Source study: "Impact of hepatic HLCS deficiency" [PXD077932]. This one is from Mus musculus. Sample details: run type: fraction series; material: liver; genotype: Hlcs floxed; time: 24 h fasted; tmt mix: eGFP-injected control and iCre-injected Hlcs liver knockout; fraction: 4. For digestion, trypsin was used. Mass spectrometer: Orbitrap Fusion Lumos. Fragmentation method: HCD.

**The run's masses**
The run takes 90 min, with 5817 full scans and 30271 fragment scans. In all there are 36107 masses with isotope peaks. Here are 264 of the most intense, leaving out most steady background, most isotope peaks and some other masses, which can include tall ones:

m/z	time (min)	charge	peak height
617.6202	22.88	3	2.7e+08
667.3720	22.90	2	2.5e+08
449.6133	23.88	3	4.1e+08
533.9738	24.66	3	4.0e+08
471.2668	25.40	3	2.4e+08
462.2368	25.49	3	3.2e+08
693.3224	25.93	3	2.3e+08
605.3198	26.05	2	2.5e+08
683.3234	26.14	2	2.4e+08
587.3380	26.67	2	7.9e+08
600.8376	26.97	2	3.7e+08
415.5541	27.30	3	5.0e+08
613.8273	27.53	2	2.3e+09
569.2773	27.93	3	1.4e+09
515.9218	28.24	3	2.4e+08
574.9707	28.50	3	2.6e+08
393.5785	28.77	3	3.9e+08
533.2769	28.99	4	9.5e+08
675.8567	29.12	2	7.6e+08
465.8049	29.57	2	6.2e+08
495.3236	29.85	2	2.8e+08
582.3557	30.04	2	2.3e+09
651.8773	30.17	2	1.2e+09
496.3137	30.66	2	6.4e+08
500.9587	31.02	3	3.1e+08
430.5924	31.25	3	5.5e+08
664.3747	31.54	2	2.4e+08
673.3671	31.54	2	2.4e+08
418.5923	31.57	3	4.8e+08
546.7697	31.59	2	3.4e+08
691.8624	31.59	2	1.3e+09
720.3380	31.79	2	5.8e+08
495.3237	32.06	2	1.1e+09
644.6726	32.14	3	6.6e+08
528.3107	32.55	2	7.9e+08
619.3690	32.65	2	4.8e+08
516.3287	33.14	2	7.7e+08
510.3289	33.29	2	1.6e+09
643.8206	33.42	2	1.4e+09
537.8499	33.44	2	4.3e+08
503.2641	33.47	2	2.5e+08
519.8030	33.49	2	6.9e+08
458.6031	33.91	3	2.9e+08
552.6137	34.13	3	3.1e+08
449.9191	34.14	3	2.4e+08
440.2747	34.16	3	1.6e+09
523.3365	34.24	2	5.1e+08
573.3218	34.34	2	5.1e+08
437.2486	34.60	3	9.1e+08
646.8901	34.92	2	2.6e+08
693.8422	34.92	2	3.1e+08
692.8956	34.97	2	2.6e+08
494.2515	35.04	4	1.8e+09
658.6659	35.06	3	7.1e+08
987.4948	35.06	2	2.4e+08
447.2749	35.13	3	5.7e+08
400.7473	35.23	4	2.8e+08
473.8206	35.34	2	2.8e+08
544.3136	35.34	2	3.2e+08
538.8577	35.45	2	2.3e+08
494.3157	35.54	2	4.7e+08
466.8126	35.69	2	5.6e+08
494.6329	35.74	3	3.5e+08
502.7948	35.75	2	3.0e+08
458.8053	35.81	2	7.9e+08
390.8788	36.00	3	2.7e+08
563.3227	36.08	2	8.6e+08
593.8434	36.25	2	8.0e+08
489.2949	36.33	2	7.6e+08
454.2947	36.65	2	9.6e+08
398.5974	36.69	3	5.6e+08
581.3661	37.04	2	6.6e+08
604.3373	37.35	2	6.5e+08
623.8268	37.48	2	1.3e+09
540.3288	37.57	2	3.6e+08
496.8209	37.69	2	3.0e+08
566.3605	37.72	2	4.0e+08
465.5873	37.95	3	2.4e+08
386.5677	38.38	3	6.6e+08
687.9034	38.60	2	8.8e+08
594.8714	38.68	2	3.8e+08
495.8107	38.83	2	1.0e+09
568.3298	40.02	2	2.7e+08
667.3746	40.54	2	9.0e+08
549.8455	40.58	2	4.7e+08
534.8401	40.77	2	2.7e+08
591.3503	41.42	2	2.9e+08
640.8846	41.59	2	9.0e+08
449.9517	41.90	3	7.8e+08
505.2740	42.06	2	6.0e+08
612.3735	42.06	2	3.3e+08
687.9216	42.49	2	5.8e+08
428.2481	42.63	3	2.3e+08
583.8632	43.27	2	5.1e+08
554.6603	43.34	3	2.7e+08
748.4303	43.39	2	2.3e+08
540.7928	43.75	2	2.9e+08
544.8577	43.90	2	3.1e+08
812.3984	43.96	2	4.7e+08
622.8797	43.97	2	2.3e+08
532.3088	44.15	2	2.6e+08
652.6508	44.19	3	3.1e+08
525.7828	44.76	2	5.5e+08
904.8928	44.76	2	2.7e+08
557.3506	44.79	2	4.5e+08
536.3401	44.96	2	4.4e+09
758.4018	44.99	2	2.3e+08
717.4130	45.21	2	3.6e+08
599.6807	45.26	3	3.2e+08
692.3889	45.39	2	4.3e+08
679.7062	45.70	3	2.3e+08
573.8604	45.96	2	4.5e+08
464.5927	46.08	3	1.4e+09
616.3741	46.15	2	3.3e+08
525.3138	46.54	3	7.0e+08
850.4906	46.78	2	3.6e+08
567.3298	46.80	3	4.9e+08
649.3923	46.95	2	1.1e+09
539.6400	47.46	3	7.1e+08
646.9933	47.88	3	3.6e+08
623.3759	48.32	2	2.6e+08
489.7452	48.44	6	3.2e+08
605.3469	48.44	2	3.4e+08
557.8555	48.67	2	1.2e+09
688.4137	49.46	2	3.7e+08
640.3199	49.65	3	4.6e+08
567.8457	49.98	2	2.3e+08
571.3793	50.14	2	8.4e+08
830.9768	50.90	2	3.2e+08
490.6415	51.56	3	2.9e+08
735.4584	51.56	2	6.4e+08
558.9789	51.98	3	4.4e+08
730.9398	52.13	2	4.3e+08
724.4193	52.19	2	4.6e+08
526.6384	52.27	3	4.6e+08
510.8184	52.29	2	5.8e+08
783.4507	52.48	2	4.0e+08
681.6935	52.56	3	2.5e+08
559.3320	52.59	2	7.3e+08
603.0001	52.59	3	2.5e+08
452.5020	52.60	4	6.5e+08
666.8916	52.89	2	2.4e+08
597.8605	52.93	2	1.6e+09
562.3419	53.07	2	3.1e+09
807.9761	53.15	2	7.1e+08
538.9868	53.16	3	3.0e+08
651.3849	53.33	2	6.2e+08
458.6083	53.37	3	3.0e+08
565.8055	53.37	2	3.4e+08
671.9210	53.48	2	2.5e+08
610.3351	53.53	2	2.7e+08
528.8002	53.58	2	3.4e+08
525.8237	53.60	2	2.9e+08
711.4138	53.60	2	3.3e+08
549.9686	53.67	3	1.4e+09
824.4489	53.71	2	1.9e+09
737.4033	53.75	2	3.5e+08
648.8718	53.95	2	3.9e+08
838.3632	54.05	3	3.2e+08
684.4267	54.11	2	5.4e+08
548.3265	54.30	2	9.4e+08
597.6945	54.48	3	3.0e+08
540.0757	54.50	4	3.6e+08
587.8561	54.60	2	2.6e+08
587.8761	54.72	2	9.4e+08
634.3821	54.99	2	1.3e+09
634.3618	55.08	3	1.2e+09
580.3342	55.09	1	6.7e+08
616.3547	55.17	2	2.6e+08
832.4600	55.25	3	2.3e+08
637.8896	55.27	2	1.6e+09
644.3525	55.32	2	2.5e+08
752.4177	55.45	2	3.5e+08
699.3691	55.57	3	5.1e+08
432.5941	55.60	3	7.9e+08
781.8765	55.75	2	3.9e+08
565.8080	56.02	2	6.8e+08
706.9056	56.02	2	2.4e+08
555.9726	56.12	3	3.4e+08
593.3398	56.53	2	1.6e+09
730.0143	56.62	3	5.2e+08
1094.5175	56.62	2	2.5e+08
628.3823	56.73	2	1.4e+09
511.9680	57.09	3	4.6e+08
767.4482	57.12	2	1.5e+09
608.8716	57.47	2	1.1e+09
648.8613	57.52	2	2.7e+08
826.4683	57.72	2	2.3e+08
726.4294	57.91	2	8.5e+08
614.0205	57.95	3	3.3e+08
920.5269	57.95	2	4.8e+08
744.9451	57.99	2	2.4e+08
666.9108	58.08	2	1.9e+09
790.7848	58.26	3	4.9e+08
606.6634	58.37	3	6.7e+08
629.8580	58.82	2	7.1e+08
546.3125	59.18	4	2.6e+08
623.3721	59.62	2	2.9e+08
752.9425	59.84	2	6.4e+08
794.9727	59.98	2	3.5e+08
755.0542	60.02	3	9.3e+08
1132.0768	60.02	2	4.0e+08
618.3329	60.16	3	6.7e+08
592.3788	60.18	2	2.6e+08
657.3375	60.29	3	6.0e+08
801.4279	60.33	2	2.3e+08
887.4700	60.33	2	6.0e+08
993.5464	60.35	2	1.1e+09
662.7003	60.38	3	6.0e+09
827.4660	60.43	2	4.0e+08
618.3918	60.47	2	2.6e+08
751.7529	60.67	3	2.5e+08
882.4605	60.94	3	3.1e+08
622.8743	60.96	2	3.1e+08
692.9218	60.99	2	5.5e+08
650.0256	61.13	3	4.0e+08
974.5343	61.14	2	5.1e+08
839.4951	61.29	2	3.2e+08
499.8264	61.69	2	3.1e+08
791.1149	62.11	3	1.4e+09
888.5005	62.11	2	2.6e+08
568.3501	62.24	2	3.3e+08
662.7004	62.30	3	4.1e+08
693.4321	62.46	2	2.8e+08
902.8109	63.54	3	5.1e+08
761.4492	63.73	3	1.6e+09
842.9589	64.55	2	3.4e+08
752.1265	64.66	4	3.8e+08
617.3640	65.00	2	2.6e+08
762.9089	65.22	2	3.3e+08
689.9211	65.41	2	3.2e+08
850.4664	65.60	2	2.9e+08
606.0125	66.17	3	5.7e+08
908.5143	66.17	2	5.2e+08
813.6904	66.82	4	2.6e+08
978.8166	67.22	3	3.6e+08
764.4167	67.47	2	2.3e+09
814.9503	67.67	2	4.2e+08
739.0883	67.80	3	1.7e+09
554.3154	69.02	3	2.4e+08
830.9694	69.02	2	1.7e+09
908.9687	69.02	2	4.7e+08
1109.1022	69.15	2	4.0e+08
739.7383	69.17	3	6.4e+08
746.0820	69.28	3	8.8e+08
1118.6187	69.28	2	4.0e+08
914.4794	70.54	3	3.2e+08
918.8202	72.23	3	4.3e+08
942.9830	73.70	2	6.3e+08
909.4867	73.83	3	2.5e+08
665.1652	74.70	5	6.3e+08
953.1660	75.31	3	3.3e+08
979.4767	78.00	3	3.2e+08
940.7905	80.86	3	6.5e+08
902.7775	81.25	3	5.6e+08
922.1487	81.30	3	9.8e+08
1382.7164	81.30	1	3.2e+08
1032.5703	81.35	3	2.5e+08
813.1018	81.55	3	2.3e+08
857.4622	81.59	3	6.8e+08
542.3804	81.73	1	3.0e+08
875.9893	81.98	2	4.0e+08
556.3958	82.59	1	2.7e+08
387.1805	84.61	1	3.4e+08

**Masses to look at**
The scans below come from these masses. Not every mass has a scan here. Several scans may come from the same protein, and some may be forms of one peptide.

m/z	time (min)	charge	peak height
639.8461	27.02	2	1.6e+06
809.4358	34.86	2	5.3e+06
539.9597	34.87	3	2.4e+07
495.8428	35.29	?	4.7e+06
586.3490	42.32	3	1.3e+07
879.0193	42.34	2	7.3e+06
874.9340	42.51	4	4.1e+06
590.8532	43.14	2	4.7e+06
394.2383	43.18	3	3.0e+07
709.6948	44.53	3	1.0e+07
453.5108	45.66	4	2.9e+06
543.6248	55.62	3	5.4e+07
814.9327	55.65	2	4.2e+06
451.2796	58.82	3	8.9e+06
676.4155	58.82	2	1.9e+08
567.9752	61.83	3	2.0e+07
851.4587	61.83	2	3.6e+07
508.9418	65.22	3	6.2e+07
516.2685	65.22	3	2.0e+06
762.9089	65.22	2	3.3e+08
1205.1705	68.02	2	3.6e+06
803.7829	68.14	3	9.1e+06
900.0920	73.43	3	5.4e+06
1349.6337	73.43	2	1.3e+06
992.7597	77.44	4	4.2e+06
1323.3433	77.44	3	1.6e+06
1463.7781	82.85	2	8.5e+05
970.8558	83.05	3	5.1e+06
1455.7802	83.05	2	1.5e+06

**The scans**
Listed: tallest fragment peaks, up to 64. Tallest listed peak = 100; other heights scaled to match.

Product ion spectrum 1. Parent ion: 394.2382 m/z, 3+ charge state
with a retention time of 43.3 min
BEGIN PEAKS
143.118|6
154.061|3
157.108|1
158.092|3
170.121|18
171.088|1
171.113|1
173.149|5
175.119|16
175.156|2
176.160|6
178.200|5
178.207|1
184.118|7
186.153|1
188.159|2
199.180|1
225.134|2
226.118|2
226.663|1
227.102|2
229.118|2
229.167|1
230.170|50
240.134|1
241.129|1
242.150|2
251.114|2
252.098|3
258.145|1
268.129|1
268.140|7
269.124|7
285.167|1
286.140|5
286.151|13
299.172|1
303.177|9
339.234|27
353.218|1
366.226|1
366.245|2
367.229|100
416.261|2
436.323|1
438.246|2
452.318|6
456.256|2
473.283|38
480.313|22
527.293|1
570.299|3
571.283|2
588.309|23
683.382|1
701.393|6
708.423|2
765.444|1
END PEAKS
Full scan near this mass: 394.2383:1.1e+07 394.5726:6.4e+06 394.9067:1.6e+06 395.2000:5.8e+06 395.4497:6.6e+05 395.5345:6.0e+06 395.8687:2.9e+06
Proposed sequence: (tmt)-HLLDGIQR (0.99)
From: Cysteine sulfinic acid decarboxylase (Csad, Q9DBE0)
Annotated peaks: 175.119 y1; 303.177 y2; 416.261 y3; 473.283 y4; 588.309 y5; 701.393 y6; 367.229 b1; 184.118 b1^2+; 480.313 b2; 708.423 b4; 765.444 b5; 157.108 y1-H2O; 158.092 y1-NH3; 285.167 y2-H2O; 286.151 y2-NH3; 456.256 y4-NH3; 570.299 y5-H2O; 571.283 y5-NH3; 683.382 y6-H2O; 339.234 a1; 452.318 a2; 143.118 internal GI-CO; 171.113 internal GI; 229.118 internal LD; 242.150 internal IQ; 286.140 internal LDG; 299.172 internal GIQ; 230.170 tag ion

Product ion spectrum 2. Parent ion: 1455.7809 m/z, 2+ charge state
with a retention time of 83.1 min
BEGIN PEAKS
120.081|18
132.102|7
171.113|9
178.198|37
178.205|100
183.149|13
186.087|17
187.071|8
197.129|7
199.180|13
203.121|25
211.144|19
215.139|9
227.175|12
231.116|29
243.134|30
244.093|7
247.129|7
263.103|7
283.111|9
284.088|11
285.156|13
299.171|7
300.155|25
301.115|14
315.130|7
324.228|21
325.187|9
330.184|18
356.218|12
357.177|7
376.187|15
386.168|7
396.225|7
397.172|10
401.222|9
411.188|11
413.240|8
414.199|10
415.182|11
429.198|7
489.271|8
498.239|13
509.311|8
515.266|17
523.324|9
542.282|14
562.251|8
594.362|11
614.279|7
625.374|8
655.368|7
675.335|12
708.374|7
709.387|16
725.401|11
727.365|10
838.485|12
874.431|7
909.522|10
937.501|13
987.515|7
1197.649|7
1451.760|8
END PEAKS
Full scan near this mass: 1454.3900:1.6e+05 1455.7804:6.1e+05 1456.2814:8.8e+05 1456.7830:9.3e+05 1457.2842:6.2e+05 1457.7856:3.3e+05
Proposed sequence: MVVANPILAQADIDFLLGELELLGQDL (0.90)
From: Cysteine sulfinic acid decarboxylase (Csad, Q9DBE0)
Annotated peaks: 132.102 y1; 247.129 y2; 231.116 b2; 330.184 b3; 401.222 b4; 515.266 b5; 725.401 b7; 838.485 b8; 909.522 b9; 1451.760 b14; 357.177 y3-H2O; 414.199 y4-H2O; 415.182 y4-NH3; 498.239 b5-NH3; 708.374 b7-NH3; 203.121 a2; 285.156 internal VAN; 299.171 internal LGQ; 300.155 internal ADI; 301.115 internal GQD; 315.130 internal QAD; 324.228 internal PIL; 325.187 internal NPI; 356.218 internal LEL; 376.187 internal IDF; 386.168 internal AQAD; 396.225 internal ANPI; 413.240 internal LLGE; 429.198 internal GELE; 489.271 internal IDFL; 523.324 internal PILAQ; 594.362 internal PILAQA; 120.081 imm(F)

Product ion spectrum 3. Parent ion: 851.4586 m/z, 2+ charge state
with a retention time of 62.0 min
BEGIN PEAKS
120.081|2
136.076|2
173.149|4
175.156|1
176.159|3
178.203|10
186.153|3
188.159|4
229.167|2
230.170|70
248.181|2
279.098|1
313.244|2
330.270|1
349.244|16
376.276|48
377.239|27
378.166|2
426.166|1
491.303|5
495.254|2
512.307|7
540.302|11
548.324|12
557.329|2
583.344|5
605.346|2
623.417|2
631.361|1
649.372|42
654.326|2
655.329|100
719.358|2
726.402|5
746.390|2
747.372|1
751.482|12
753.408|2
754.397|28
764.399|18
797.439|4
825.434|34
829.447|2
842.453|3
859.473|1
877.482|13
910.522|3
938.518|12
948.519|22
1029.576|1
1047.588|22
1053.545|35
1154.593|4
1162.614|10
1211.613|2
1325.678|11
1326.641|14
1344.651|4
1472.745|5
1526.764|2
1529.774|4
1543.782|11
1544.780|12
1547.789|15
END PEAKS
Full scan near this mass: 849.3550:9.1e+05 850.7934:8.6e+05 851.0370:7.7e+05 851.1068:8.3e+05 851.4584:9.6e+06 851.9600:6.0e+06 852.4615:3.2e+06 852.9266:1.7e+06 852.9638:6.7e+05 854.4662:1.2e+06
Proposed sequence: (tmt)-FYDVALDTGDK(tmt) (0.99)
From: Cysteine sulfinic acid decarboxylase (Csad, Q9DBE0)
Annotated peaks: 376.276 y1; 491.303 y2; 548.324 y3; 649.372 y4; 764.399 y5; 877.482 y6; 948.519 y7; 1047.588 y8; 1162.614 y9; 1325.678 y10; 377.239 b1; 540.302 b2; 655.329 b3; 754.397 b4; 825.434 b5; 938.518 b6; 1053.545 b7; 1154.593 b8; 1211.613 b9; 1326.641 b10; 631.361 y4-H2O; 746.390 y5-H2O; 747.372 y5-NH3; 859.473 y6-H2O; 1029.576 y8-H2O; 349.244 a1; 512.307 a2; 726.402 a4; 797.439 a5; 910.522 a6; 842.453 p-H2O^2+; 279.098 internal YD; 378.166 internal YDV; 120.081 imm(F); 136.076 imm(Y); 230.170 tag ion

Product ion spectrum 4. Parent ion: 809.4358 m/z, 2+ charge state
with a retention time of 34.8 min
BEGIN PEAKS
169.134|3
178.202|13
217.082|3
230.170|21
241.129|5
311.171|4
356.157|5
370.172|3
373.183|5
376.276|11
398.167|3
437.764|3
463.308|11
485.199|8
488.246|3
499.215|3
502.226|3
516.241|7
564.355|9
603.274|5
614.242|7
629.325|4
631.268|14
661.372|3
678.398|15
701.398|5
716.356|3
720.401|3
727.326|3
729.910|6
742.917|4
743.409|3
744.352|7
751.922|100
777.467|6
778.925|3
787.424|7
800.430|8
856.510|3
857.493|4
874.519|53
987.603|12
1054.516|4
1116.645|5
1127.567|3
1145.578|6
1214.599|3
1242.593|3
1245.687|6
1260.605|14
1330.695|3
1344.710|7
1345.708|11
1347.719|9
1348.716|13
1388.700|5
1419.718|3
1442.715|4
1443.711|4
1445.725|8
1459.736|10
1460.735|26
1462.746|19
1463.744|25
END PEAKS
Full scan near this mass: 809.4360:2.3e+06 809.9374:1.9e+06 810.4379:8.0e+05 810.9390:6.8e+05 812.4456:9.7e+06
Proposed sequence: DTREELPVNTSK(tmt) (0.99)
From: Protein LYRIC (Mtdh, Q80WJ7)
Annotated peaks: 376.276 y1; 463.308 y2; 564.355 y3; 678.398 y4; 777.467 y5; 874.519 y6; 437.764 y6^2+; 987.603 y7; 1116.645 y8; 1245.687 y9; 701.398 y10^2+; 751.922 y11^2+; 217.082 b2; 373.183 b3; 502.226 b4; 631.268 b5; 744.352 b6; 1054.516 b9; 1242.593 b11; 661.372 y4-NH3; 856.510 y6-H2O; 857.493 y6-NH3; 742.917 y11-H2O^2+; 743.409 y11-NH3^2+; 356.157 b3-NH3; 485.199 b4-NH3; 614.242 b5-NH3; 727.326 b6-NH3; 603.274 a5; 716.356 a6; 1214.599 a11; 800.430 p-H2O^2+; 311.171 internal PVN; 516.241 internal TREE; 230.170 tag ion

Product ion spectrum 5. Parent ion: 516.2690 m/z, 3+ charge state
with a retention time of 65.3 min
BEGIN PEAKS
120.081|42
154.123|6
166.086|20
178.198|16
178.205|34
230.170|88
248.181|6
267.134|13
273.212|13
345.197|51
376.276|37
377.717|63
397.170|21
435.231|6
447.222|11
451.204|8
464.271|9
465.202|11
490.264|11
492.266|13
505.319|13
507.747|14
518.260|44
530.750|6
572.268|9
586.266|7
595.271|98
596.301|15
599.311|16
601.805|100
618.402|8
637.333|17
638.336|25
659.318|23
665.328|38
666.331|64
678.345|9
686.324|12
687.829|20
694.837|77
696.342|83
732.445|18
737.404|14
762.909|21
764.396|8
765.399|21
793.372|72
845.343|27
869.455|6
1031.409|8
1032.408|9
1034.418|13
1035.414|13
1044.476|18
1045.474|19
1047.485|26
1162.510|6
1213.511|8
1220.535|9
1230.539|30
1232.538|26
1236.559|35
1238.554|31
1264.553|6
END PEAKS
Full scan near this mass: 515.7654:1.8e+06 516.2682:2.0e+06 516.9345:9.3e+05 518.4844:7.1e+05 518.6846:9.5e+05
Proposed sequence: (tmt)-DFWDNLEK(tmt) with a sodium ion in place of a proton (+21.982 Da); the site is not settled (0.90)
From: Apolipoprotein A-I (Apoa1, Q00623)
Annotated peaks: 376.276 y1; 505.319 y2; 618.402 y3; 732.445 y4; 869.455 y5; 435.231 y5^2+; 601.805 y7^2+; 345.197 b1; 492.266 b2; 678.345 b3; 464.271 a2; 120.081 imm(F); 230.170 tag ion

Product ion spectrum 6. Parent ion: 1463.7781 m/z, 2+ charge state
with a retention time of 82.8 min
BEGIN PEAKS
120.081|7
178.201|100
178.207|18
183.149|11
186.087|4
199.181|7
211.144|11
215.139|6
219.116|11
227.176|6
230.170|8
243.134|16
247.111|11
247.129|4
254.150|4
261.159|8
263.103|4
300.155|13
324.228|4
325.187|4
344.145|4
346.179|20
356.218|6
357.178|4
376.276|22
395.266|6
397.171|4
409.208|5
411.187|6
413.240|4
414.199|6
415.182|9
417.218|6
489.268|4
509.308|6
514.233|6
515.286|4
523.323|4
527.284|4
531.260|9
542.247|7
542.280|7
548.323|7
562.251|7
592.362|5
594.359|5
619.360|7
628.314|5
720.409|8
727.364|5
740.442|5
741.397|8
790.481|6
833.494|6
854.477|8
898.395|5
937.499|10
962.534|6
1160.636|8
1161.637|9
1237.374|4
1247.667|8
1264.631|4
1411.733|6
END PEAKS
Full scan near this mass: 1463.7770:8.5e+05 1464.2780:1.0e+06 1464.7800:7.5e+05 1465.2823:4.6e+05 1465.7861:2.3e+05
Against scan 2, this peptide measures about 15.99 Da heavier. Recurring here: that scan's y2. Moved by the same mass: that scan's b2 to 247.111, b3 to 346.179, b4 to 417.218, b5 to 531.260, b7 to 741.397.
Proposed sequence: M(ox)VVANPILAQADIDFLLGELELLGQDL (0.90)
From: Cysteine sulfinic acid decarboxylase (Csad, Q9DBE0)
Annotated peaks: 247.129 y2; 247.111 b2; 346.179 b3; 417.218 b4; 531.260 b5; 628.314 b6; 741.397 b7; 854.477 b8; 357.178 y3-H2O; 414.199 y4-H2O; 415.182 y4-NH3; 527.284 y5-H2O; 514.233 b5-NH3; 790.481 b8-CH4SO; 219.116 a2; 300.155 internal ADI; 324.228 internal PIL; 325.187 internal NPI; 344.145 internal DID; 356.218 internal LEL; 395.266 internal PILA; 413.240 internal LLGE; 489.268 internal IDFL; 523.323 internal PILAQ; 594.359 internal PILAQA; 120.081 imm(F)

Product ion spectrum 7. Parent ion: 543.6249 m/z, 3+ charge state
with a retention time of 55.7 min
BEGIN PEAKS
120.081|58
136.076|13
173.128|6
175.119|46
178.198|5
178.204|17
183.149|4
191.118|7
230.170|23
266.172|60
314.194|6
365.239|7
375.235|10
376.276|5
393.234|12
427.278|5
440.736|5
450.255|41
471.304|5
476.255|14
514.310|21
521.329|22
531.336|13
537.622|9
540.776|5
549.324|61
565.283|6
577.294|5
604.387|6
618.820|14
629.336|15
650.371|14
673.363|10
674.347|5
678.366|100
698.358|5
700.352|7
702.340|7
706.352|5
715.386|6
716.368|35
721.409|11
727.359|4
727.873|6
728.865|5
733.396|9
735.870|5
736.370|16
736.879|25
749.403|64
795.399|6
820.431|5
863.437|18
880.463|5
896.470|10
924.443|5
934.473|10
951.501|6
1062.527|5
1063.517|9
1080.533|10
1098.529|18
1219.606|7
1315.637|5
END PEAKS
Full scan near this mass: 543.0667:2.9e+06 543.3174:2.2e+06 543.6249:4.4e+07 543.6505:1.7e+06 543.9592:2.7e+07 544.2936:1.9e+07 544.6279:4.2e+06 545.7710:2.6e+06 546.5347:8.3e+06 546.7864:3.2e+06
Proposed sequence: (tmt)-YGVEAFSDSLRR (0.99)
From: Retinol dehydrogenase 7 (Rdh7, O88451) (or a close relative)
Annotated peaks: 175.119 y1; 531.336 y4; 266.172 y4^2+; 733.396 y6; 880.463 y7; 440.736 y7^2+; 951.501 y8; 476.255 y8^2+; 540.776 y9^2+; 618.820 y11^2+; 393.234 b1; 450.255 b2; 549.324 b3; 678.366 b4; 749.403 b5; 896.470 b6; 1098.529 b8; 727.873 b11^2+; 314.194 y2-NH3; 427.278 y3-NH3; 514.310 y4-NH3; 629.336 y5-NH3; 715.386 y6-H2O; 716.368 y6-NH3; 863.437 y7-NH3; 934.473 y8-NH3; 1062.527 y9-H2O; 1063.517 y9-NH3; 1219.606 y11-NH3; 365.239 a1; 521.329 a3; 650.371 a4; 721.409 a5; 537.622 p-H2O^3+; 120.081 imm(F); 136.076 imm(Y); 230.170 tag ion

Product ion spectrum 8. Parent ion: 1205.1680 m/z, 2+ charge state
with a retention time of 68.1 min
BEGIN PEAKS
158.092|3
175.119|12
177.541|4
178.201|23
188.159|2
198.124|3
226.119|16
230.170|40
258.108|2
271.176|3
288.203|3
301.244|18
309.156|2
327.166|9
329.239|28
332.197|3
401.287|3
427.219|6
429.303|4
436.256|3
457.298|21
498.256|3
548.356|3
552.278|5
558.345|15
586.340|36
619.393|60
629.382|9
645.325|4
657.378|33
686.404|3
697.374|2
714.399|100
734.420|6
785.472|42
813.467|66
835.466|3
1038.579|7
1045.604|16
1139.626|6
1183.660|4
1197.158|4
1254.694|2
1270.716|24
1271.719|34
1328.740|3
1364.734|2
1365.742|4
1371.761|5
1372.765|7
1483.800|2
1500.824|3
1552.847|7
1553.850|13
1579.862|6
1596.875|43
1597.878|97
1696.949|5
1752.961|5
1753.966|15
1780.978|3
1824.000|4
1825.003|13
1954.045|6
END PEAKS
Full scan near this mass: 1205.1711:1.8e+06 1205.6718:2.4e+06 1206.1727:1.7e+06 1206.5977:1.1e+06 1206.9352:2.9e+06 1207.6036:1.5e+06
Proposed sequence: (tmt)-VQEAGVPQTPQPLTDAFLLR (0.99)
From: Alpha-tocopherol transfer protein (Ttpa, Q8BWP5)
Annotated peaks: 175.119 y1; 288.203 y2; 401.287 y3; 548.356 y4; 619.393 y5; 734.420 y6; 835.466 y7; 1045.604 y9; 1270.716 y11; 1371.761 y12; 1596.875 y14; 1752.961 y16; 1824.000 y17; 329.239 b1; 457.298 b2; 586.340 b3; 657.378 b4; 714.399 b5; 813.467 b6; 1038.579 b8; 1139.626 b9; 1364.734 b11; 158.092 y1-NH3; 271.176 y2-NH3; 1579.862 y14-NH3; 697.374 b5-NH3; 301.244 a1; 429.303 a2; 558.345 a3; 629.382 a4; 686.404 a5; 785.472 a6; 198.124 internal PQ-CO; 226.119 internal PQ; 258.108 internal QE; 309.156 internal PQT-H2O; 327.166 internal PQT; 332.197 internal AFL; 427.219 internal PLTD; 436.256 internal PQPL; 498.256 internal PLTDA; 552.278 internal PQTPQ; 645.325 internal PLTDAF; 230.170 tag ion; 1271.719 y11 isotope; 1365.742 b11 isotope; 1372.765 y12 isotope

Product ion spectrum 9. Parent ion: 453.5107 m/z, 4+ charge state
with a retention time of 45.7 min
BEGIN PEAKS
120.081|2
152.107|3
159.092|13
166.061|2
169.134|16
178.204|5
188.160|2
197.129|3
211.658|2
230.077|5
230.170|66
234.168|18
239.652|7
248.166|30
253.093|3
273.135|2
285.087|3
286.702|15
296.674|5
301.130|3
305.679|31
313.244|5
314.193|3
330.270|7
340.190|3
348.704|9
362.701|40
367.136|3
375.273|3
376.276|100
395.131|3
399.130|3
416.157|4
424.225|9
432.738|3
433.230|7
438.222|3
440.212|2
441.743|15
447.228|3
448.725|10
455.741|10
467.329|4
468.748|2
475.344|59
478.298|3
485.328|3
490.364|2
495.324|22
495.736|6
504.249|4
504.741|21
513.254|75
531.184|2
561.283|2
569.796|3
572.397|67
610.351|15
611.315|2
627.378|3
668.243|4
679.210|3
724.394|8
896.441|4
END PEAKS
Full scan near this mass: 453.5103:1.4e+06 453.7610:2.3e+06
Proposed sequence: K(tmt)HDNWDLTPVK(tmt) (0.70); or (tmt)-KHDNWDLTPVK(tmt) (0.25)
From: Serum paraoxonase/lactonase 3 (Pon3, Q62087)
Annotated peaks (first sequence): 376.276 y1; 475.344 y2; 572.397 y3; 286.702 y3^2+; 495.324 b2; 248.166 b2^2+; 610.351 b3; 305.679 b3^2+; 724.394 b4; 362.701 b4^2+; 455.741 b5^2+; 513.254 b6^2+; 569.796 b7^2+; 478.298 b2-NH3; 239.652 b2-NH3^2+; 296.674 b3-H2O^2+; 447.228 b5-NH3^2+; 504.249 b6-H2O^2+; 504.741 b6-NH3^2+; 561.283 b7-NH3^2+; 611.315 b8-H2O^2+; 330.270 a1; 467.329 a2; 169.134 internal PV-CO; 197.129 internal PV; 230.077 internal DN; 253.093 internal HD; 273.135 internal NW-CO; 301.130 internal NW; 367.136 internal HDN; 416.157 internal DNW; 531.184 internal DNWD; 159.092 imm(W); 230.170 tag ion

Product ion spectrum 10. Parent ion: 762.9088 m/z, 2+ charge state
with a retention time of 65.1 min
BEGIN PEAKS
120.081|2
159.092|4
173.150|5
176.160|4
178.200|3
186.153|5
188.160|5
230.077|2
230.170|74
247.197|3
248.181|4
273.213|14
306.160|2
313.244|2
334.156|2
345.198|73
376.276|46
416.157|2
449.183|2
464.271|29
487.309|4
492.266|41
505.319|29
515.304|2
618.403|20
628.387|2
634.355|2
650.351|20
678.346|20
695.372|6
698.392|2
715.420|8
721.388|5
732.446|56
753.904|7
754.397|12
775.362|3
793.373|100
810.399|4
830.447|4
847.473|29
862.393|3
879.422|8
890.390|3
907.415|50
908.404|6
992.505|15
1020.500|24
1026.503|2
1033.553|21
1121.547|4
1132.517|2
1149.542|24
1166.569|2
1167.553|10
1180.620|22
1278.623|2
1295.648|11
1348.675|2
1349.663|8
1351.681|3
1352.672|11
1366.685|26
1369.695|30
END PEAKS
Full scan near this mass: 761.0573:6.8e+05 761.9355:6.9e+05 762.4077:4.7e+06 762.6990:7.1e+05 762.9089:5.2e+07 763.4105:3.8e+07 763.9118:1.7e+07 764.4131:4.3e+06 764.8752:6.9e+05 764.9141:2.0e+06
Relative to scan 5, the neutral mass is about 21.98 Da lighter. The peaks in common include scan 5's b1, b2, b3, y1, y2, y3 and y4. Shifted by that mass: that scan's y5 to 847.473.
Proposed sequence: (tmt)-DFWDNLEK(tmt) (0.99)
From: Apolipoprotein A-I (Apoa1, Q00623)
Annotated peaks: 376.276 y1; 505.319 y2; 618.403 y3; 732.446 y4; 847.473 y5; 1033.553 y6; 1180.620 y7; 345.198 b1; 492.266 b2; 678.346 b3; 793.373 b4; 907.415 b5; 1020.500 b6; 1149.542 b7; 487.309 y2-H2O; 715.420 y4-NH3; 830.447 y5-NH3; 775.362 b4-H2O; 890.390 b5-NH3; 1132.517 b7-NH3; 464.271 a2; 650.351 a3; 879.422 a5; 992.505 a6; 1121.547 a7; 753.904 p-H2O^2+; 754.397 p-NH3^2+; 230.077 internal DN; 306.160 internal FW-CO; 334.156 internal FW; 416.157 internal WDN; 449.183 internal FWD; 120.081 imm(F); 159.092 imm(W); 230.170 tag ion

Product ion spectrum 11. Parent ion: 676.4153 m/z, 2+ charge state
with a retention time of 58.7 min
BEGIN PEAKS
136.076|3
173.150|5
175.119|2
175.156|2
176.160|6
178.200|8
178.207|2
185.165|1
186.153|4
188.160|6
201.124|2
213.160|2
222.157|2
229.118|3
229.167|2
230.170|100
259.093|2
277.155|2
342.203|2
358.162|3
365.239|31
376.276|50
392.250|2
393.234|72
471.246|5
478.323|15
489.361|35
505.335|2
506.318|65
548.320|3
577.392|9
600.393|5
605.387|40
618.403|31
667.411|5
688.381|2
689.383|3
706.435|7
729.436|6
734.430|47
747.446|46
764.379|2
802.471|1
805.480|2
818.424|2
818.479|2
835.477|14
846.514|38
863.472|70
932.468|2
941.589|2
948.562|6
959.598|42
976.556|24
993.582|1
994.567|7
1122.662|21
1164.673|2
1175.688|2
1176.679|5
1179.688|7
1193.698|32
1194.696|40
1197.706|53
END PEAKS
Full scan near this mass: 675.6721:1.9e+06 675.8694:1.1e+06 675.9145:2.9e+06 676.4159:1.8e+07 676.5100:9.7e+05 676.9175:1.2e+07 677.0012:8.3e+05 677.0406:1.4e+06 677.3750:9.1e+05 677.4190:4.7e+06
Proposed sequence: (tmt)-YLVEEIK(tmt) (0.99)
From: Cysteine sulfinic acid decarboxylase (Csad, Q9DBE0)
Annotated peaks: 376.276 y1; 489.361 y2; 618.403 y3; 747.446 y4; 846.514 y5; 959.598 y6; 393.234 b1; 506.318 b2; 605.387 b3; 734.430 b4; 863.472 b5; 976.556 b6; 600.393 y3-H2O; 729.436 y4-H2O; 941.589 y6-H2O; 365.239 a1; 478.323 a2; 577.392 a3; 706.435 a4; 835.477 a5; 948.562 a6; 667.411 p-H2O^2+; 185.165 internal LV-CO; 201.124 internal VE-CO; 213.160 internal LV; 229.118 internal VE; 259.093 internal EE; 342.203 internal LVE; 358.162 internal VEE; 471.246 internal LVEE; 136.076 imm(Y); 230.170 tag ion

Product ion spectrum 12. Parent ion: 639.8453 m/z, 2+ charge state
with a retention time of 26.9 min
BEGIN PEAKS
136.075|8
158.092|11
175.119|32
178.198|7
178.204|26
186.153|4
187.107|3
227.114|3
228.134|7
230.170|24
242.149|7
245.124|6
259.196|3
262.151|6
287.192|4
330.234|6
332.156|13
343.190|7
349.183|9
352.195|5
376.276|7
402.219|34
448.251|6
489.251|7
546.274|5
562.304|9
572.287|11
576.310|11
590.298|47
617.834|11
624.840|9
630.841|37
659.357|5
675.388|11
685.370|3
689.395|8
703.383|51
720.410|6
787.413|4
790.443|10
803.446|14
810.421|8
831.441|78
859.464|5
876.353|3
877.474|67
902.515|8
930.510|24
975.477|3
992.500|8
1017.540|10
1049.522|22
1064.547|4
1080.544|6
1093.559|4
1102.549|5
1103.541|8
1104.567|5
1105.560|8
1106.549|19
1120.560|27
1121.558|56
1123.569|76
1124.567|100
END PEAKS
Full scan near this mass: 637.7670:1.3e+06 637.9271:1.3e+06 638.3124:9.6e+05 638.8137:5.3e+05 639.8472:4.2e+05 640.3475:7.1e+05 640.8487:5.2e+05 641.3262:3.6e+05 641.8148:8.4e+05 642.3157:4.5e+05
Proposed sequence: (tmt)-GDSTLQVSSR (0.99)
From: Protein LYRIC (Mtdh, Q80WJ7)
Annotated peaks: 175.119 y1; 262.151 y2; 349.183 y3; 448.251 y4; 576.310 y5; 689.395 y6; 790.443 y7; 877.474 y8; 992.500 y9; 287.192 b1; 402.219 b2; 489.251 b3; 590.298 b4; 703.383 b5; 831.441 b6; 930.510 b7; 1017.540 b8; 1104.567 b9; 158.092 y1-NH3; 245.124 y2-NH3; 332.156 y3-NH3; 859.464 y8-H2O; 975.477 y9-NH3; 572.287 b4-H2O; 685.370 b5-H2O; 259.196 a1; 562.304 a4; 675.388 a5; 803.446 a6; 902.515 a7; 630.841 p-H2O^2+; 187.107 internal VS; 228.134 internal QV; 242.149 internal LQ; 230.170 tag ion

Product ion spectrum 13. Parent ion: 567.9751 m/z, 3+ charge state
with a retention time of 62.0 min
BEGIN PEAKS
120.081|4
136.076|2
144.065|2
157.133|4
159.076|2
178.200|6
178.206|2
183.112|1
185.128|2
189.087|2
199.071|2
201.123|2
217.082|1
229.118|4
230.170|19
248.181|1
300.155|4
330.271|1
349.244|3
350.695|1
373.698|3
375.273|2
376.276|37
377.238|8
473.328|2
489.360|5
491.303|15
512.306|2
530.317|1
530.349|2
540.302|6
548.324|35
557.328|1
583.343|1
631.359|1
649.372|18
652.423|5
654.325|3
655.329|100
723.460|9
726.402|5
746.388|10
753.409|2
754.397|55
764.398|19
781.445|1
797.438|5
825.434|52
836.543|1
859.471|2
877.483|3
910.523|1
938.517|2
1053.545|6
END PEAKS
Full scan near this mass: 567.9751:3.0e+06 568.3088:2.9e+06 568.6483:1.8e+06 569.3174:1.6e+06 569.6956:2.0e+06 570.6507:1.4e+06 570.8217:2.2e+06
Same neutral mass as scan 3, in a different charge state and at about the same time. Shared peaks include scan 3's b6, b7, y1, y2, y3, y4, y5 and y6.
Proposed sequence: (tmt)-FYDVALDTGDK(tmt) (0.99)
From: Cysteine sulfinic acid decarboxylase (Csad, Q9DBE0)
Annotated peaks: 376.276 y1; 491.303 y2; 548.324 y3; 649.372 y4; 764.398 y5; 877.483 y6; 377.238 b1; 540.302 b2; 655.329 b3; 754.397 b4; 825.434 b5; 938.517 b6; 1053.545 b7; 530.317 y3-H2O; 631.359 y4-H2O; 746.388 y5-H2O; 373.698 y5-H2O^2+; 859.471 y6-H2O; 349.244 a1; 512.306 a2; 726.402 a4; 797.438 a5; 910.523 a6; 157.133 internal AL-CO; 159.076 internal TG; 185.128 internal AL; 189.087 internal DT-CO; 199.071 internal DT-H2O; 201.123 internal LD-CO; 217.082 internal DT; 229.118 internal LD; 300.155 internal ALD; 120.081 imm(F); 136.076 imm(Y); 230.170 tag ion

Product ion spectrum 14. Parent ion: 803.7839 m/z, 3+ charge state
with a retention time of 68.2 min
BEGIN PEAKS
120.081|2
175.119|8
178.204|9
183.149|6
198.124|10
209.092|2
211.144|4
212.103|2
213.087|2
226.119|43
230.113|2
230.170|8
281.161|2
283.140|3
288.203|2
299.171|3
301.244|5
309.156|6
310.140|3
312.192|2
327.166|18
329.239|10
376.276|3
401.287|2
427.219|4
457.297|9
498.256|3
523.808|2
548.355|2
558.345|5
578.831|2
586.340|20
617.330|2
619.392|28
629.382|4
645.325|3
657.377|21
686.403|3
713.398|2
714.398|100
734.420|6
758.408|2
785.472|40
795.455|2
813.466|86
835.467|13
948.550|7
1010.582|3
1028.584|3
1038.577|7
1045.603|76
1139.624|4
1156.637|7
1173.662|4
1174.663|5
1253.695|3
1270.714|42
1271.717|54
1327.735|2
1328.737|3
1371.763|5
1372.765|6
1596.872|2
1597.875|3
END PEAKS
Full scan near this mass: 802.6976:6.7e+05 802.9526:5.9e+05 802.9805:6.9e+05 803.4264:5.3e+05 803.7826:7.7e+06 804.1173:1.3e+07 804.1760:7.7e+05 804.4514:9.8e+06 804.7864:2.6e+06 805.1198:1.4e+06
Same neutral mass as scan 8, at another charge and at about the same time. The peaks in common include that scan's y4, y5, y6, y7, y9, y11, y12 and y14.
Proposed sequence: (tmt)-VQEAGVPQTPQPLTDAFLLR (0.99)
From: Alpha-tocopherol transfer protein (Ttpa, Q8BWP5)
Annotated peaks: 175.119 y1; 288.203 y2; 401.287 y3; 548.355 y4; 619.392 y5; 734.420 y6; 835.467 y7; 948.550 y8; 1045.603 y9; 1173.662 y10; 1270.714 y11; 1371.763 y12; 1596.872 y14; 329.239 b1; 457.297 b2; 586.340 b3; 657.377 b4; 714.398 b5; 813.466 b6; 1038.577 b8; 1139.624 b9; 1028.584 y9-NH3; 1156.637 y10-NH3; 1253.695 y11-NH3; 795.455 b6-H2O; 301.244 a1; 558.345 a3; 629.382 a4; 686.403 a5; 785.472 a6; 1010.582 a8; 183.149 internal PL-CO; 198.124 internal PQ-CO; 211.144 internal PL; 212.103 internal QT-H2O; 226.119 internal PQ; 230.113 internal QT; 309.156 internal PQT-H2O; 312.192 internal PLT; 327.166 internal PQT; 427.219 internal PLTD; 498.256 internal PLTDA; 645.325 internal PLTDAF; 120.081 imm(F); 230.170 tag ion; 1174.663 y10 isotope; 1271.717 y11 isotope; 1372.765 y12 isotope; 1597.875 y14 isotope

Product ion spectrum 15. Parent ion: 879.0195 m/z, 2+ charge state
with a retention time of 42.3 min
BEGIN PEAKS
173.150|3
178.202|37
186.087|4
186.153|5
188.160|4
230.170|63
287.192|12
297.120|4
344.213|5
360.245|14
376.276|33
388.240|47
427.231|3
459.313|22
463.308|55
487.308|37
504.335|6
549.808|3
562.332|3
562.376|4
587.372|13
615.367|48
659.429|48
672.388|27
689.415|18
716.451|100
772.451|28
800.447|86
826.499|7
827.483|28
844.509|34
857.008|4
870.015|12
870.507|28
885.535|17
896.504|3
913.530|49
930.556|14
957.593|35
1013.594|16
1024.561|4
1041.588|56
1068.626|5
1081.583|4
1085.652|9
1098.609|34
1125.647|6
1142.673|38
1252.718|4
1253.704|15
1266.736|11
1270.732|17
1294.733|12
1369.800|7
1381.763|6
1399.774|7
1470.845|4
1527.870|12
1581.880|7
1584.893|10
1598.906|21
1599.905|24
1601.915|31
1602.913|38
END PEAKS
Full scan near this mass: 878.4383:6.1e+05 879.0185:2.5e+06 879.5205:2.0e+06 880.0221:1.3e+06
Proposed sequence: (tmt)-GTVQGQLQGPVSK(tmt) (0.99)
From: Acylphosphatase-1 (Acyp1, P56376)
Annotated peaks: 376.276 y1; 463.308 y2; 562.376 y3; 659.429 y4; 716.451 y5; 844.509 y6; 957.593 y7; 1085.652 y8; 1142.673 y9; 1270.732 y10; 1369.800 y11; 1470.845 y12; 287.192 b1; 388.240 b2; 487.308 b3; 615.367 b4; 672.388 b5; 800.447 b6; 913.530 b7; 1041.588 b8; 1098.609 b9; 1294.733 b11; 1381.763 b12; 826.499 y6-H2O; 827.483 y6-NH3; 1068.626 y8-NH3; 1125.647 y9-NH3; 1252.718 y10-H2O; 1253.704 y10-NH3; 896.504 b7-NH3; 1024.561 b8-NH3; 1081.583 b9-NH3; 360.245 a2; 459.313 a3; 587.372 a4; 772.451 a6; 885.535 a7; 1013.594 a8; 1266.736 a11; 870.015 p-H2O^2+; 870.507 p-NH3^2+; 186.087 internal QG; 427.231 internal QGQL; 230.170 tag ion

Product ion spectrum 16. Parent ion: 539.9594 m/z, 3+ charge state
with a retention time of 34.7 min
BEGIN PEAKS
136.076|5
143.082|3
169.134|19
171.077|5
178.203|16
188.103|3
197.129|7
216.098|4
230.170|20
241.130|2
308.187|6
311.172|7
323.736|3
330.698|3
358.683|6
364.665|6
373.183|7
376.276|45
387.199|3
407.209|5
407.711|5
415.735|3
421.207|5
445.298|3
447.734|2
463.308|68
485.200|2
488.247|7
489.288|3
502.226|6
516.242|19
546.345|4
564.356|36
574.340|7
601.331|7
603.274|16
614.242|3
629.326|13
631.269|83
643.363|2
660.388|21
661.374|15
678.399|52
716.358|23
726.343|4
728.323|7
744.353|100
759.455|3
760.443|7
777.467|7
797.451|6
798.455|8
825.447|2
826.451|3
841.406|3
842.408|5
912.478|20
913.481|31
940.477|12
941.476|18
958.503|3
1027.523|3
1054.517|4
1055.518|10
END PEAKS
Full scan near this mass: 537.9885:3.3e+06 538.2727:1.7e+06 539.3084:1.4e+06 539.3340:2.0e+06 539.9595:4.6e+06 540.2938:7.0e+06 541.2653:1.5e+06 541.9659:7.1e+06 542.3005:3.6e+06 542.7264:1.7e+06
The same neutral mass as scan 4, at another charge and at about the same time. The peaks in common include scan 4's b5, b6, b9, y1, y2, y3, y4 and y5.
Proposed sequence: DTREELPVNTSK(tmt) (0.99)
From: Protein LYRIC (Mtdh, Q80WJ7)
Annotated peaks: 376.276 y1; 463.308 y2; 564.356 y3; 678.399 y4; 777.467 y5; 373.183 b3; 502.226 b4; 631.269 b5; 744.353 b6; 841.406 b7; 421.207 b7^2+; 940.477 b8; 1054.517 b9; 445.298 y2-H2O; 546.345 y3-H2O; 660.388 y4-H2O; 661.374 y4-NH3; 330.698 y4-H2O^2+; 759.455 y5-H2O; 760.443 y5-NH3; 485.200 b4-NH3; 614.242 b5-NH3; 726.343 b6-H2O; 603.274 a5; 716.358 a6; 912.478 a8; 169.134 internal PV-CO; 188.103 internal NT-CO; 197.129 internal PV; 216.098 internal NT; 311.172 internal PVN; 387.199 internal TRE; 516.242 internal TREE; 230.170 tag ion

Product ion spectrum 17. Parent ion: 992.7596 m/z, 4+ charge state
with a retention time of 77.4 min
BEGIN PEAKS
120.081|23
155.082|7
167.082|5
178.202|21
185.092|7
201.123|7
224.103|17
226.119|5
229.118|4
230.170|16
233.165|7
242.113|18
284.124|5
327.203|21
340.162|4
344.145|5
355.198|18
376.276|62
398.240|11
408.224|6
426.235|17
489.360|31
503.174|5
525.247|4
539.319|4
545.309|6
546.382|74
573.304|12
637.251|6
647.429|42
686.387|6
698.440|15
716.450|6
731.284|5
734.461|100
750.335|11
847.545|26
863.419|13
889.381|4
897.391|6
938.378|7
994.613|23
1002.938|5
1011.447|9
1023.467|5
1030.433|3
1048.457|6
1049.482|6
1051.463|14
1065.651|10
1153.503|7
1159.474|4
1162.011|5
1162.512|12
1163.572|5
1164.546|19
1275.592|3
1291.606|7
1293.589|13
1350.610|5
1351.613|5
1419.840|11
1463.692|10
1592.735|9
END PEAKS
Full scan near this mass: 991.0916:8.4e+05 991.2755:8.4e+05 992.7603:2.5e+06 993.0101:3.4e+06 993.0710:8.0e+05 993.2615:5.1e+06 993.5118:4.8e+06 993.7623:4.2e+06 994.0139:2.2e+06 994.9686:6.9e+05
Proposed sequence: ATEPQNC(cam)HLIEGLENGSEDIDILPSGLAFISTGLK(tmt) (0.99)
From: Serum paraoxonase/lactonase 3 (Pon3, Q62087)
Annotated peaks: 376.276 y1; 489.360 y2; 546.382 y3; 647.429 y4; 734.461 y5; 847.545 y6; 994.613 y7; 1065.651 y8; 1419.840 y12; 938.378 b8; 1051.463 b9; 1164.546 b10; 1293.589 b11; 1350.610 b12; 1463.692 b13; 1592.735 b14; 1162.011 b21^2+; 716.450 y5-H2O; 155.082 b2-H2O; 284.124 b3-H2O; 1153.503 b21-NH3^2+; 1023.467 a9; 167.082 internal PS-H2O; 185.092 internal PS; 201.123 internal IS; 224.103 internal PSG-H2O; 226.119 internal PQ; 229.118 internal DI; 242.113 internal PSG; 340.162 internal PQN; 344.145 internal DID; 355.198 internal LPSG; 426.235 internal PSGLA; 573.304 internal PSGLAF; 637.251 internal PQNC(cam)H; 750.335 internal PQNC(cam)HL; 120.081 imm(F); 230.170 tag ion; 1162.512 b21^2+ isotope; 1351.613 b12 isotope

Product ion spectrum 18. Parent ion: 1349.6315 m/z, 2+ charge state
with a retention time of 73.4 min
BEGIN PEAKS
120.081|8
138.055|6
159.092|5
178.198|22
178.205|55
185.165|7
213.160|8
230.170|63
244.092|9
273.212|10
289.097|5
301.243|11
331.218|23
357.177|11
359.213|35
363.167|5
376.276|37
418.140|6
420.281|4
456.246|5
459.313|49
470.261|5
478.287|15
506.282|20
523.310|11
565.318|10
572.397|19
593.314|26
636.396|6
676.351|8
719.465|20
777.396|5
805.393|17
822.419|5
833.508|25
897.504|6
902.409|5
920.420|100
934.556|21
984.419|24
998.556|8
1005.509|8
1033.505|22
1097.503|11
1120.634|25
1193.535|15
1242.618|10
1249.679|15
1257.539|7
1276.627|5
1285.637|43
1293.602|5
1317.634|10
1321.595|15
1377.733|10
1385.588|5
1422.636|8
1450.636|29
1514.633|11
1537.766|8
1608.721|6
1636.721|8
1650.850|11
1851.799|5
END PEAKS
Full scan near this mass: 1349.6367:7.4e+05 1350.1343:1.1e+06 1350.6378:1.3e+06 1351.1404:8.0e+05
Proposed sequence: (tmt)-EFSM(ox)EDIC(cam)QEWTNFIM(ox)K(tmt) (0.99)
From: Alpha-tocopherol transfer protein (Ttpa, Q8BWP5)
Annotated peaks: 376.276 y1; 523.310 y2; 636.396 y3; 897.504 y5; 998.556 y6; 359.213 b1; 506.282 b2; 593.314 b3; 984.419 b6; 1097.503 b7; 1257.539 b8; 1385.588 b9; 1514.633 b10; 459.313 y2-CH4SO; 572.397 y3-CH4SO; 719.465 y4-CH4SO; 833.508 y5-CH4SO; 934.556 y6-CH4SO; 1120.634 y7-CH4SO; 1249.679 y8-CH4SO; 1377.733 y9-CH4SO; 1537.766 y10-CH4SO; 1650.850 y11-CH4SO; 676.351 b4-CH4SO; 805.393 b5-CH4SO; 920.420 b6-CH4SO; 1033.505 b7-CH4SO; 1193.535 b8-CH4SO; 1321.595 b9-CH4SO; 1450.636 b10-CH4SO; 1636.721 b11-CH4SO; 1851.799 b13-CH4SO; 331.218 a1; 478.287 a2; 565.318 a3; 1317.634 p-CH4SO^2+; 363.167 internal TNF; 418.140 internal C(cam)QE; 120.081 imm(F); 159.092 imm(W); 230.170 tag ion

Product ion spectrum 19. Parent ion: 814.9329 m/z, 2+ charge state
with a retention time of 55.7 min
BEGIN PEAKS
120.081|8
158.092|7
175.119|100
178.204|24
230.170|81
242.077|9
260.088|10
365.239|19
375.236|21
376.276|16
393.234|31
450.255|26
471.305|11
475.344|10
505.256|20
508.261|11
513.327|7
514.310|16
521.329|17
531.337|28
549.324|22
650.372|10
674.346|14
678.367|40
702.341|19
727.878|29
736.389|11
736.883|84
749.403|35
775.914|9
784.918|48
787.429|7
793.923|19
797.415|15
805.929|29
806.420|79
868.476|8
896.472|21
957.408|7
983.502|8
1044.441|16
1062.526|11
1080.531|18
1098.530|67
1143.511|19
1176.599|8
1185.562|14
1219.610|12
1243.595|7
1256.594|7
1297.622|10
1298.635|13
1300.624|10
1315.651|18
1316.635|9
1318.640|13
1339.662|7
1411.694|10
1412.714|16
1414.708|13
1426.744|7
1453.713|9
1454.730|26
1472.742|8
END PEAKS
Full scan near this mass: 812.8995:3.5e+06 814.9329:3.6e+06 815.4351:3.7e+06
The same neutral mass as scan 7, in a different charge state and at about the same time. Shared peaks include scan 7's b3, b4, b5, b6, b8, b11^2+, y1 and y4.
Proposed sequence: (tmt)-YGVEAFSDSLRR (0.99)
From: Retinol dehydrogenase 7 (Rdh7, O88451) (or a close relative)
Annotated peaks: 175.119 y1; 531.337 y4; 393.234 b1; 450.255 b2; 549.324 b3; 678.367 b4; 749.403 b5; 896.472 b6; 983.502 b7; 1098.530 b8; 1185.562 b9; 727.878 b11^2+; 158.092 y1-NH3; 513.327 y4-H2O; 514.310 y4-NH3; 1062.526 y9-H2O; 1219.610 y11-NH3; 365.239 a1; 521.329 a3; 650.372 a4; 868.476 a6; 805.929 p-H2O^2+; 806.420 p-NH3^2+; 120.081 imm(F); 230.170 tag ion

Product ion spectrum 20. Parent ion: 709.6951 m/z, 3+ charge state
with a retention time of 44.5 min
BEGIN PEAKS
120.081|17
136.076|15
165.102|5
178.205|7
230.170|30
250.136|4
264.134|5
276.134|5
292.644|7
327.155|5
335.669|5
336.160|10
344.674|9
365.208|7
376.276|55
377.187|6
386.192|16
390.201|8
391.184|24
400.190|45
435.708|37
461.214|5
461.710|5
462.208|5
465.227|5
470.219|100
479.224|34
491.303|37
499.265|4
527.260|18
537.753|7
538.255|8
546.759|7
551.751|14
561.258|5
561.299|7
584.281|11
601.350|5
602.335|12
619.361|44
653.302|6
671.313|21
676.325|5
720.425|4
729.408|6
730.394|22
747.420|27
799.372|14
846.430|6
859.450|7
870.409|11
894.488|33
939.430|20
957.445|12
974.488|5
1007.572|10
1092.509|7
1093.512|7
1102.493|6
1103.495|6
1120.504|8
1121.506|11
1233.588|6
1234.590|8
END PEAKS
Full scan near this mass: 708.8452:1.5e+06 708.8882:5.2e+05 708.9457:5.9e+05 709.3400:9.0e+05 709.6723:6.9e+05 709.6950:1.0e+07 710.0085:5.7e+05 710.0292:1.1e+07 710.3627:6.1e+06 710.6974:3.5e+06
Proposed sequence: (tmt)-C(cam)HGSQASYLFQQDK(tmt) (0.99)
From: Cysteine sulfinic acid decarboxylase (Csad, Q9DBE0)
Annotated peaks: 376.276 y1; 491.303 y2; 619.361 y3; 747.420 y4; 894.488 y5; 1007.572 y6; 390.201 b1; 527.260 b2; 264.134 b2^2+; 584.281 b3; 292.644 b3^2+; 671.313 b4; 336.160 b4^2+; 799.372 b5; 400.190 b5^2+; 870.409 b6; 435.708 b6^2+; 957.445 b7; 479.224 b7^2+; 1120.504 b8; 1233.588 b9; 601.350 y3-H2O; 602.335 y3-NH3; 729.408 y4-H2O; 730.394 y4-NH3; 365.208 y4-H2O^2+; 653.302 b4-H2O; 327.155 b4-H2O^2+; 391.184 b5-H2O^2+; 939.430 b7-H2O; 470.219 b7-H2O^2+; 1102.493 b8-H2O; 551.751 b8-H2O^2+; 499.265 a2; 1092.509 a8; 276.134 internal FQ; 120.081 imm(F); 136.076 imm(Y); 230.170 tag ion; 1093.512 a8 isotope; 1103.495 b8-H2O isotope; 1234.590 b9 isotope

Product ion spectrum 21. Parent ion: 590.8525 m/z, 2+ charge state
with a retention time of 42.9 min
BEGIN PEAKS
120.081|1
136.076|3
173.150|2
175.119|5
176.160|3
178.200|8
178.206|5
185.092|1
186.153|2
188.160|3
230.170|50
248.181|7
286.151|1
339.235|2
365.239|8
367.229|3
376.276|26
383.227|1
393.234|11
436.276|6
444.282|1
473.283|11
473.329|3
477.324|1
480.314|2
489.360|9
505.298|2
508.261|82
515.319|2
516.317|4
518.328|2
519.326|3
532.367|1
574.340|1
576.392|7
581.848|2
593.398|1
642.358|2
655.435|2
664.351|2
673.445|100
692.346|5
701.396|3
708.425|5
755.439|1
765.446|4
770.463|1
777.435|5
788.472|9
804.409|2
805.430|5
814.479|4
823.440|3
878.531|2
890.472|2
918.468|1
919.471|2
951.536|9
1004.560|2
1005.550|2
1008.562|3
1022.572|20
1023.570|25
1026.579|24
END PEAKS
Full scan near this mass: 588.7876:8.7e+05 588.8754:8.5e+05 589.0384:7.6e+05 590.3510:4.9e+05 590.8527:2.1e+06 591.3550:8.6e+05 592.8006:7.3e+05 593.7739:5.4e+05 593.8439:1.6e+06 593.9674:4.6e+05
Same neutral mass as scan 1, in a different charge state and at about the same time. Shared peaks include that scan's b1, b2, b4, b5, y1, y4 and y6.
Proposed sequence: (tmt)-HLLDGIQR (0.90)
From: Cysteine sulfinic acid decarboxylase (Csad, Q9DBE0)
Annotated peaks: 175.119 y1; 473.283 y4; 701.396 y6; 814.479 y7; 367.229 b1; 480.314 b2; 593.398 b3; 708.425 b4; 765.446 b5; 383.227 b5^2+; 878.531 b6; 286.151 y2-NH3; 339.235 a1; 581.848 p-H2O^2+; 230.170 tag ion

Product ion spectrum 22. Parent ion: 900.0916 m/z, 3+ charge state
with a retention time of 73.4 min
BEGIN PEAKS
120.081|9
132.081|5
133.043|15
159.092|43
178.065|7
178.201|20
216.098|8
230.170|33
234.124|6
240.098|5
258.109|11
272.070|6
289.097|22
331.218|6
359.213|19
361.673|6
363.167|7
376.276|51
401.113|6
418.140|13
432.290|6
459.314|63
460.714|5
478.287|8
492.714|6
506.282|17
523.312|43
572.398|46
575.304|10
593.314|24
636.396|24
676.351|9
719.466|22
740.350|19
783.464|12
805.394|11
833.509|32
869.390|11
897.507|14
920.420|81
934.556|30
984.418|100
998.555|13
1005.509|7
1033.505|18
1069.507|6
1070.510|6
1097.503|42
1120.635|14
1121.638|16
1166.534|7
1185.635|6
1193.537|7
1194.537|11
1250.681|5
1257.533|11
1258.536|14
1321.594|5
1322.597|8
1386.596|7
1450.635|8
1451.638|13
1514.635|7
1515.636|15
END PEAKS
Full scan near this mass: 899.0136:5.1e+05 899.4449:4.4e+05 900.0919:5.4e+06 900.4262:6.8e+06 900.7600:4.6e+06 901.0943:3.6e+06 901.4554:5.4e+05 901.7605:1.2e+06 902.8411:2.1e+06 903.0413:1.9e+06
Same neutral mass as scan 18, in a different charge state and at about the same time. The peaks in common include scan 18's b7, b8, b10, y1, y2, y3, y5 and y6.
Proposed sequence: (tmt)-EFSM(ox)EDIC(cam)QEWTNFIM(ox)K(tmt) (0.99)
From: Alpha-tocopherol transfer protein (Ttpa, Q8BWP5)
Annotated peaks: 376.276 y1; 523.312 y2; 636.396 y3; 783.464 y4; 897.507 y5; 998.555 y6; 359.213 b1; 506.282 b2; 593.314 b3; 740.350 b4; 869.390 b5; 984.418 b6; 1097.503 b7; 1257.533 b8; 1514.635 b10; 459.314 y2-CH4SO; 572.398 y3-CH4SO; 719.466 y4-CH4SO; 833.509 y5-CH4SO; 934.556 y6-CH4SO; 1120.635 y7-CH4SO; 575.304 b3-H2O; 676.351 b4-CH4SO; 805.394 b5-CH4SO; 920.420 b6-CH4SO; 1033.505 b7-CH4SO; 1193.537 b8-CH4SO; 1321.594 b9-CH4SO; 1450.635 b10-CH4SO; 331.218 a1; 478.287 a2; 1069.507 a7; 216.098 internal TN; 240.098 internal QE-H2O; 258.109 internal QE; 289.097 internal C(cam)Q; 363.167 internal TNF; 418.140 internal C(cam)QE; 120.081 imm(F); 133.043 imm(C(cam)); 159.092 imm(W); 230.170 tag ion; 1070.510 a7 isotope; 1121.638 y7-CH4SO isotope; 1258.536 b8 isotope; 1322.597 b9-CH4SO isotope

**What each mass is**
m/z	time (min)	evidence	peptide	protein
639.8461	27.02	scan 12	(tmt)-GDSTLQVSSR	Mtdh
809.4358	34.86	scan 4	DTREELPVNTSK(tmt)	Mtdh
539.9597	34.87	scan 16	DTREELPVNTSK(tmt)	Mtdh
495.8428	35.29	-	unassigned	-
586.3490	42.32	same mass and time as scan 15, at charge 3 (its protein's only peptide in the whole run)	(tmt)-GTVQGQLQGPVSK(tmt)	Acyp1 (rests on one peptide)
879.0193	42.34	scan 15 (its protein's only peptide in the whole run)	(tmt)-GTVQGQLQGPVSK(tmt)	Acyp1 (rests on one peptide)
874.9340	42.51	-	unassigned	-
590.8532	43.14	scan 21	(tmt)-HLLDGIQR	Csad
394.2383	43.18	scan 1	(tmt)-HLLDGIQR	Csad
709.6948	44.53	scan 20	(tmt)-C(cam)HGSQASYLFQQDK(tmt)	Csad
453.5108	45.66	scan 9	K(tmt)HDNWDLTPVK(tmt) (site uncertain)	Pon3
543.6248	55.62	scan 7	(tmt)-YGVEAFSDSLRR	Rdh7 (or a close relative)
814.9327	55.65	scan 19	(tmt)-YGVEAFSDSLRR	Rdh7 (or a close relative)
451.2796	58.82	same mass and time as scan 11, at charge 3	(tmt)-YLVEEIK(tmt)	Csad
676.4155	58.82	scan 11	(tmt)-YLVEEIK(tmt)	Csad
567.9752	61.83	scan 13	(tmt)-FYDVALDTGDK(tmt)	Csad
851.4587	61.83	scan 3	(tmt)-FYDVALDTGDK(tmt)	Csad
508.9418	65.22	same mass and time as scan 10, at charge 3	(tmt)-DFWDNLEK(tmt)	Apoa1
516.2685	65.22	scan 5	(tmt)-DFWDNLEK(tmt) and a sodium ion in place of a proton (+21.982 Da), position not fixed by the fragments	Apoa1
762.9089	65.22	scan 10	(tmt)-DFWDNLEK(tmt)	Apoa1
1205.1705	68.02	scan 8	(tmt)-VQEAGVPQTPQPLTDAFLLR	Ttpa
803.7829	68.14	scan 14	(tmt)-VQEAGVPQTPQPLTDAFLLR	Ttpa
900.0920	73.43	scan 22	(tmt)-EFSM(ox)EDIC(cam)QEWTNFIM(ox)K(tmt)	Ttpa
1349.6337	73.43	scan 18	(tmt)-EFSM(ox)EDIC(cam)QEWTNFIM(ox)K(tmt)	Ttpa
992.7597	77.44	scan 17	ATEPQNC(cam)HLIEGLENGSEDIDILPSGLAFISTGLK(tmt)	Pon3
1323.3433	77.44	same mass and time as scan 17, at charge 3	ATEPQNC(cam)HLIEGLENGSEDIDILPSGLAFISTGLK(tmt)	Pon3
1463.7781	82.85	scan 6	M(ox)VVANPILAQADIDFLLGELELLGQDL	Csad
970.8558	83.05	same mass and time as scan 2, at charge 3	MVVANPILAQADIDFLLGELELLGQDL	Csad
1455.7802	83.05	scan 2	MVVANPILAQADIDFLLGELELLGQDL	Csad

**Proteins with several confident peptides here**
- Scans 1, 2, 3, 6, 11, 13, 20 and 21: 5 peptides of Cysteine sulfinic acid decarboxylase (Csad, Q9DBE0). These scans cover residues 288-295, 328-352, 390-396 and 467-493 of its 493 residues.
- Scans 4, 12 and 16: 2 peptides of Protein LYRIC (Mtdh, Q80WJ7). These scans cover residues 264-273 and 465-476 of its 579 residues.
- Scans 8, 14, 18 and 22: 2 peptides of Alpha-tocopherol transfer protein (Ttpa, Q8BWP5). These scans cover residues 35-54 and 249-265 of its 278 residues.
- Scans 9 and 17: 2 peptides of Serum paraoxonase/lactonase 3 (Pon3, Q62087). These scans cover residues 36-70 and 249-259 of its 354 residues.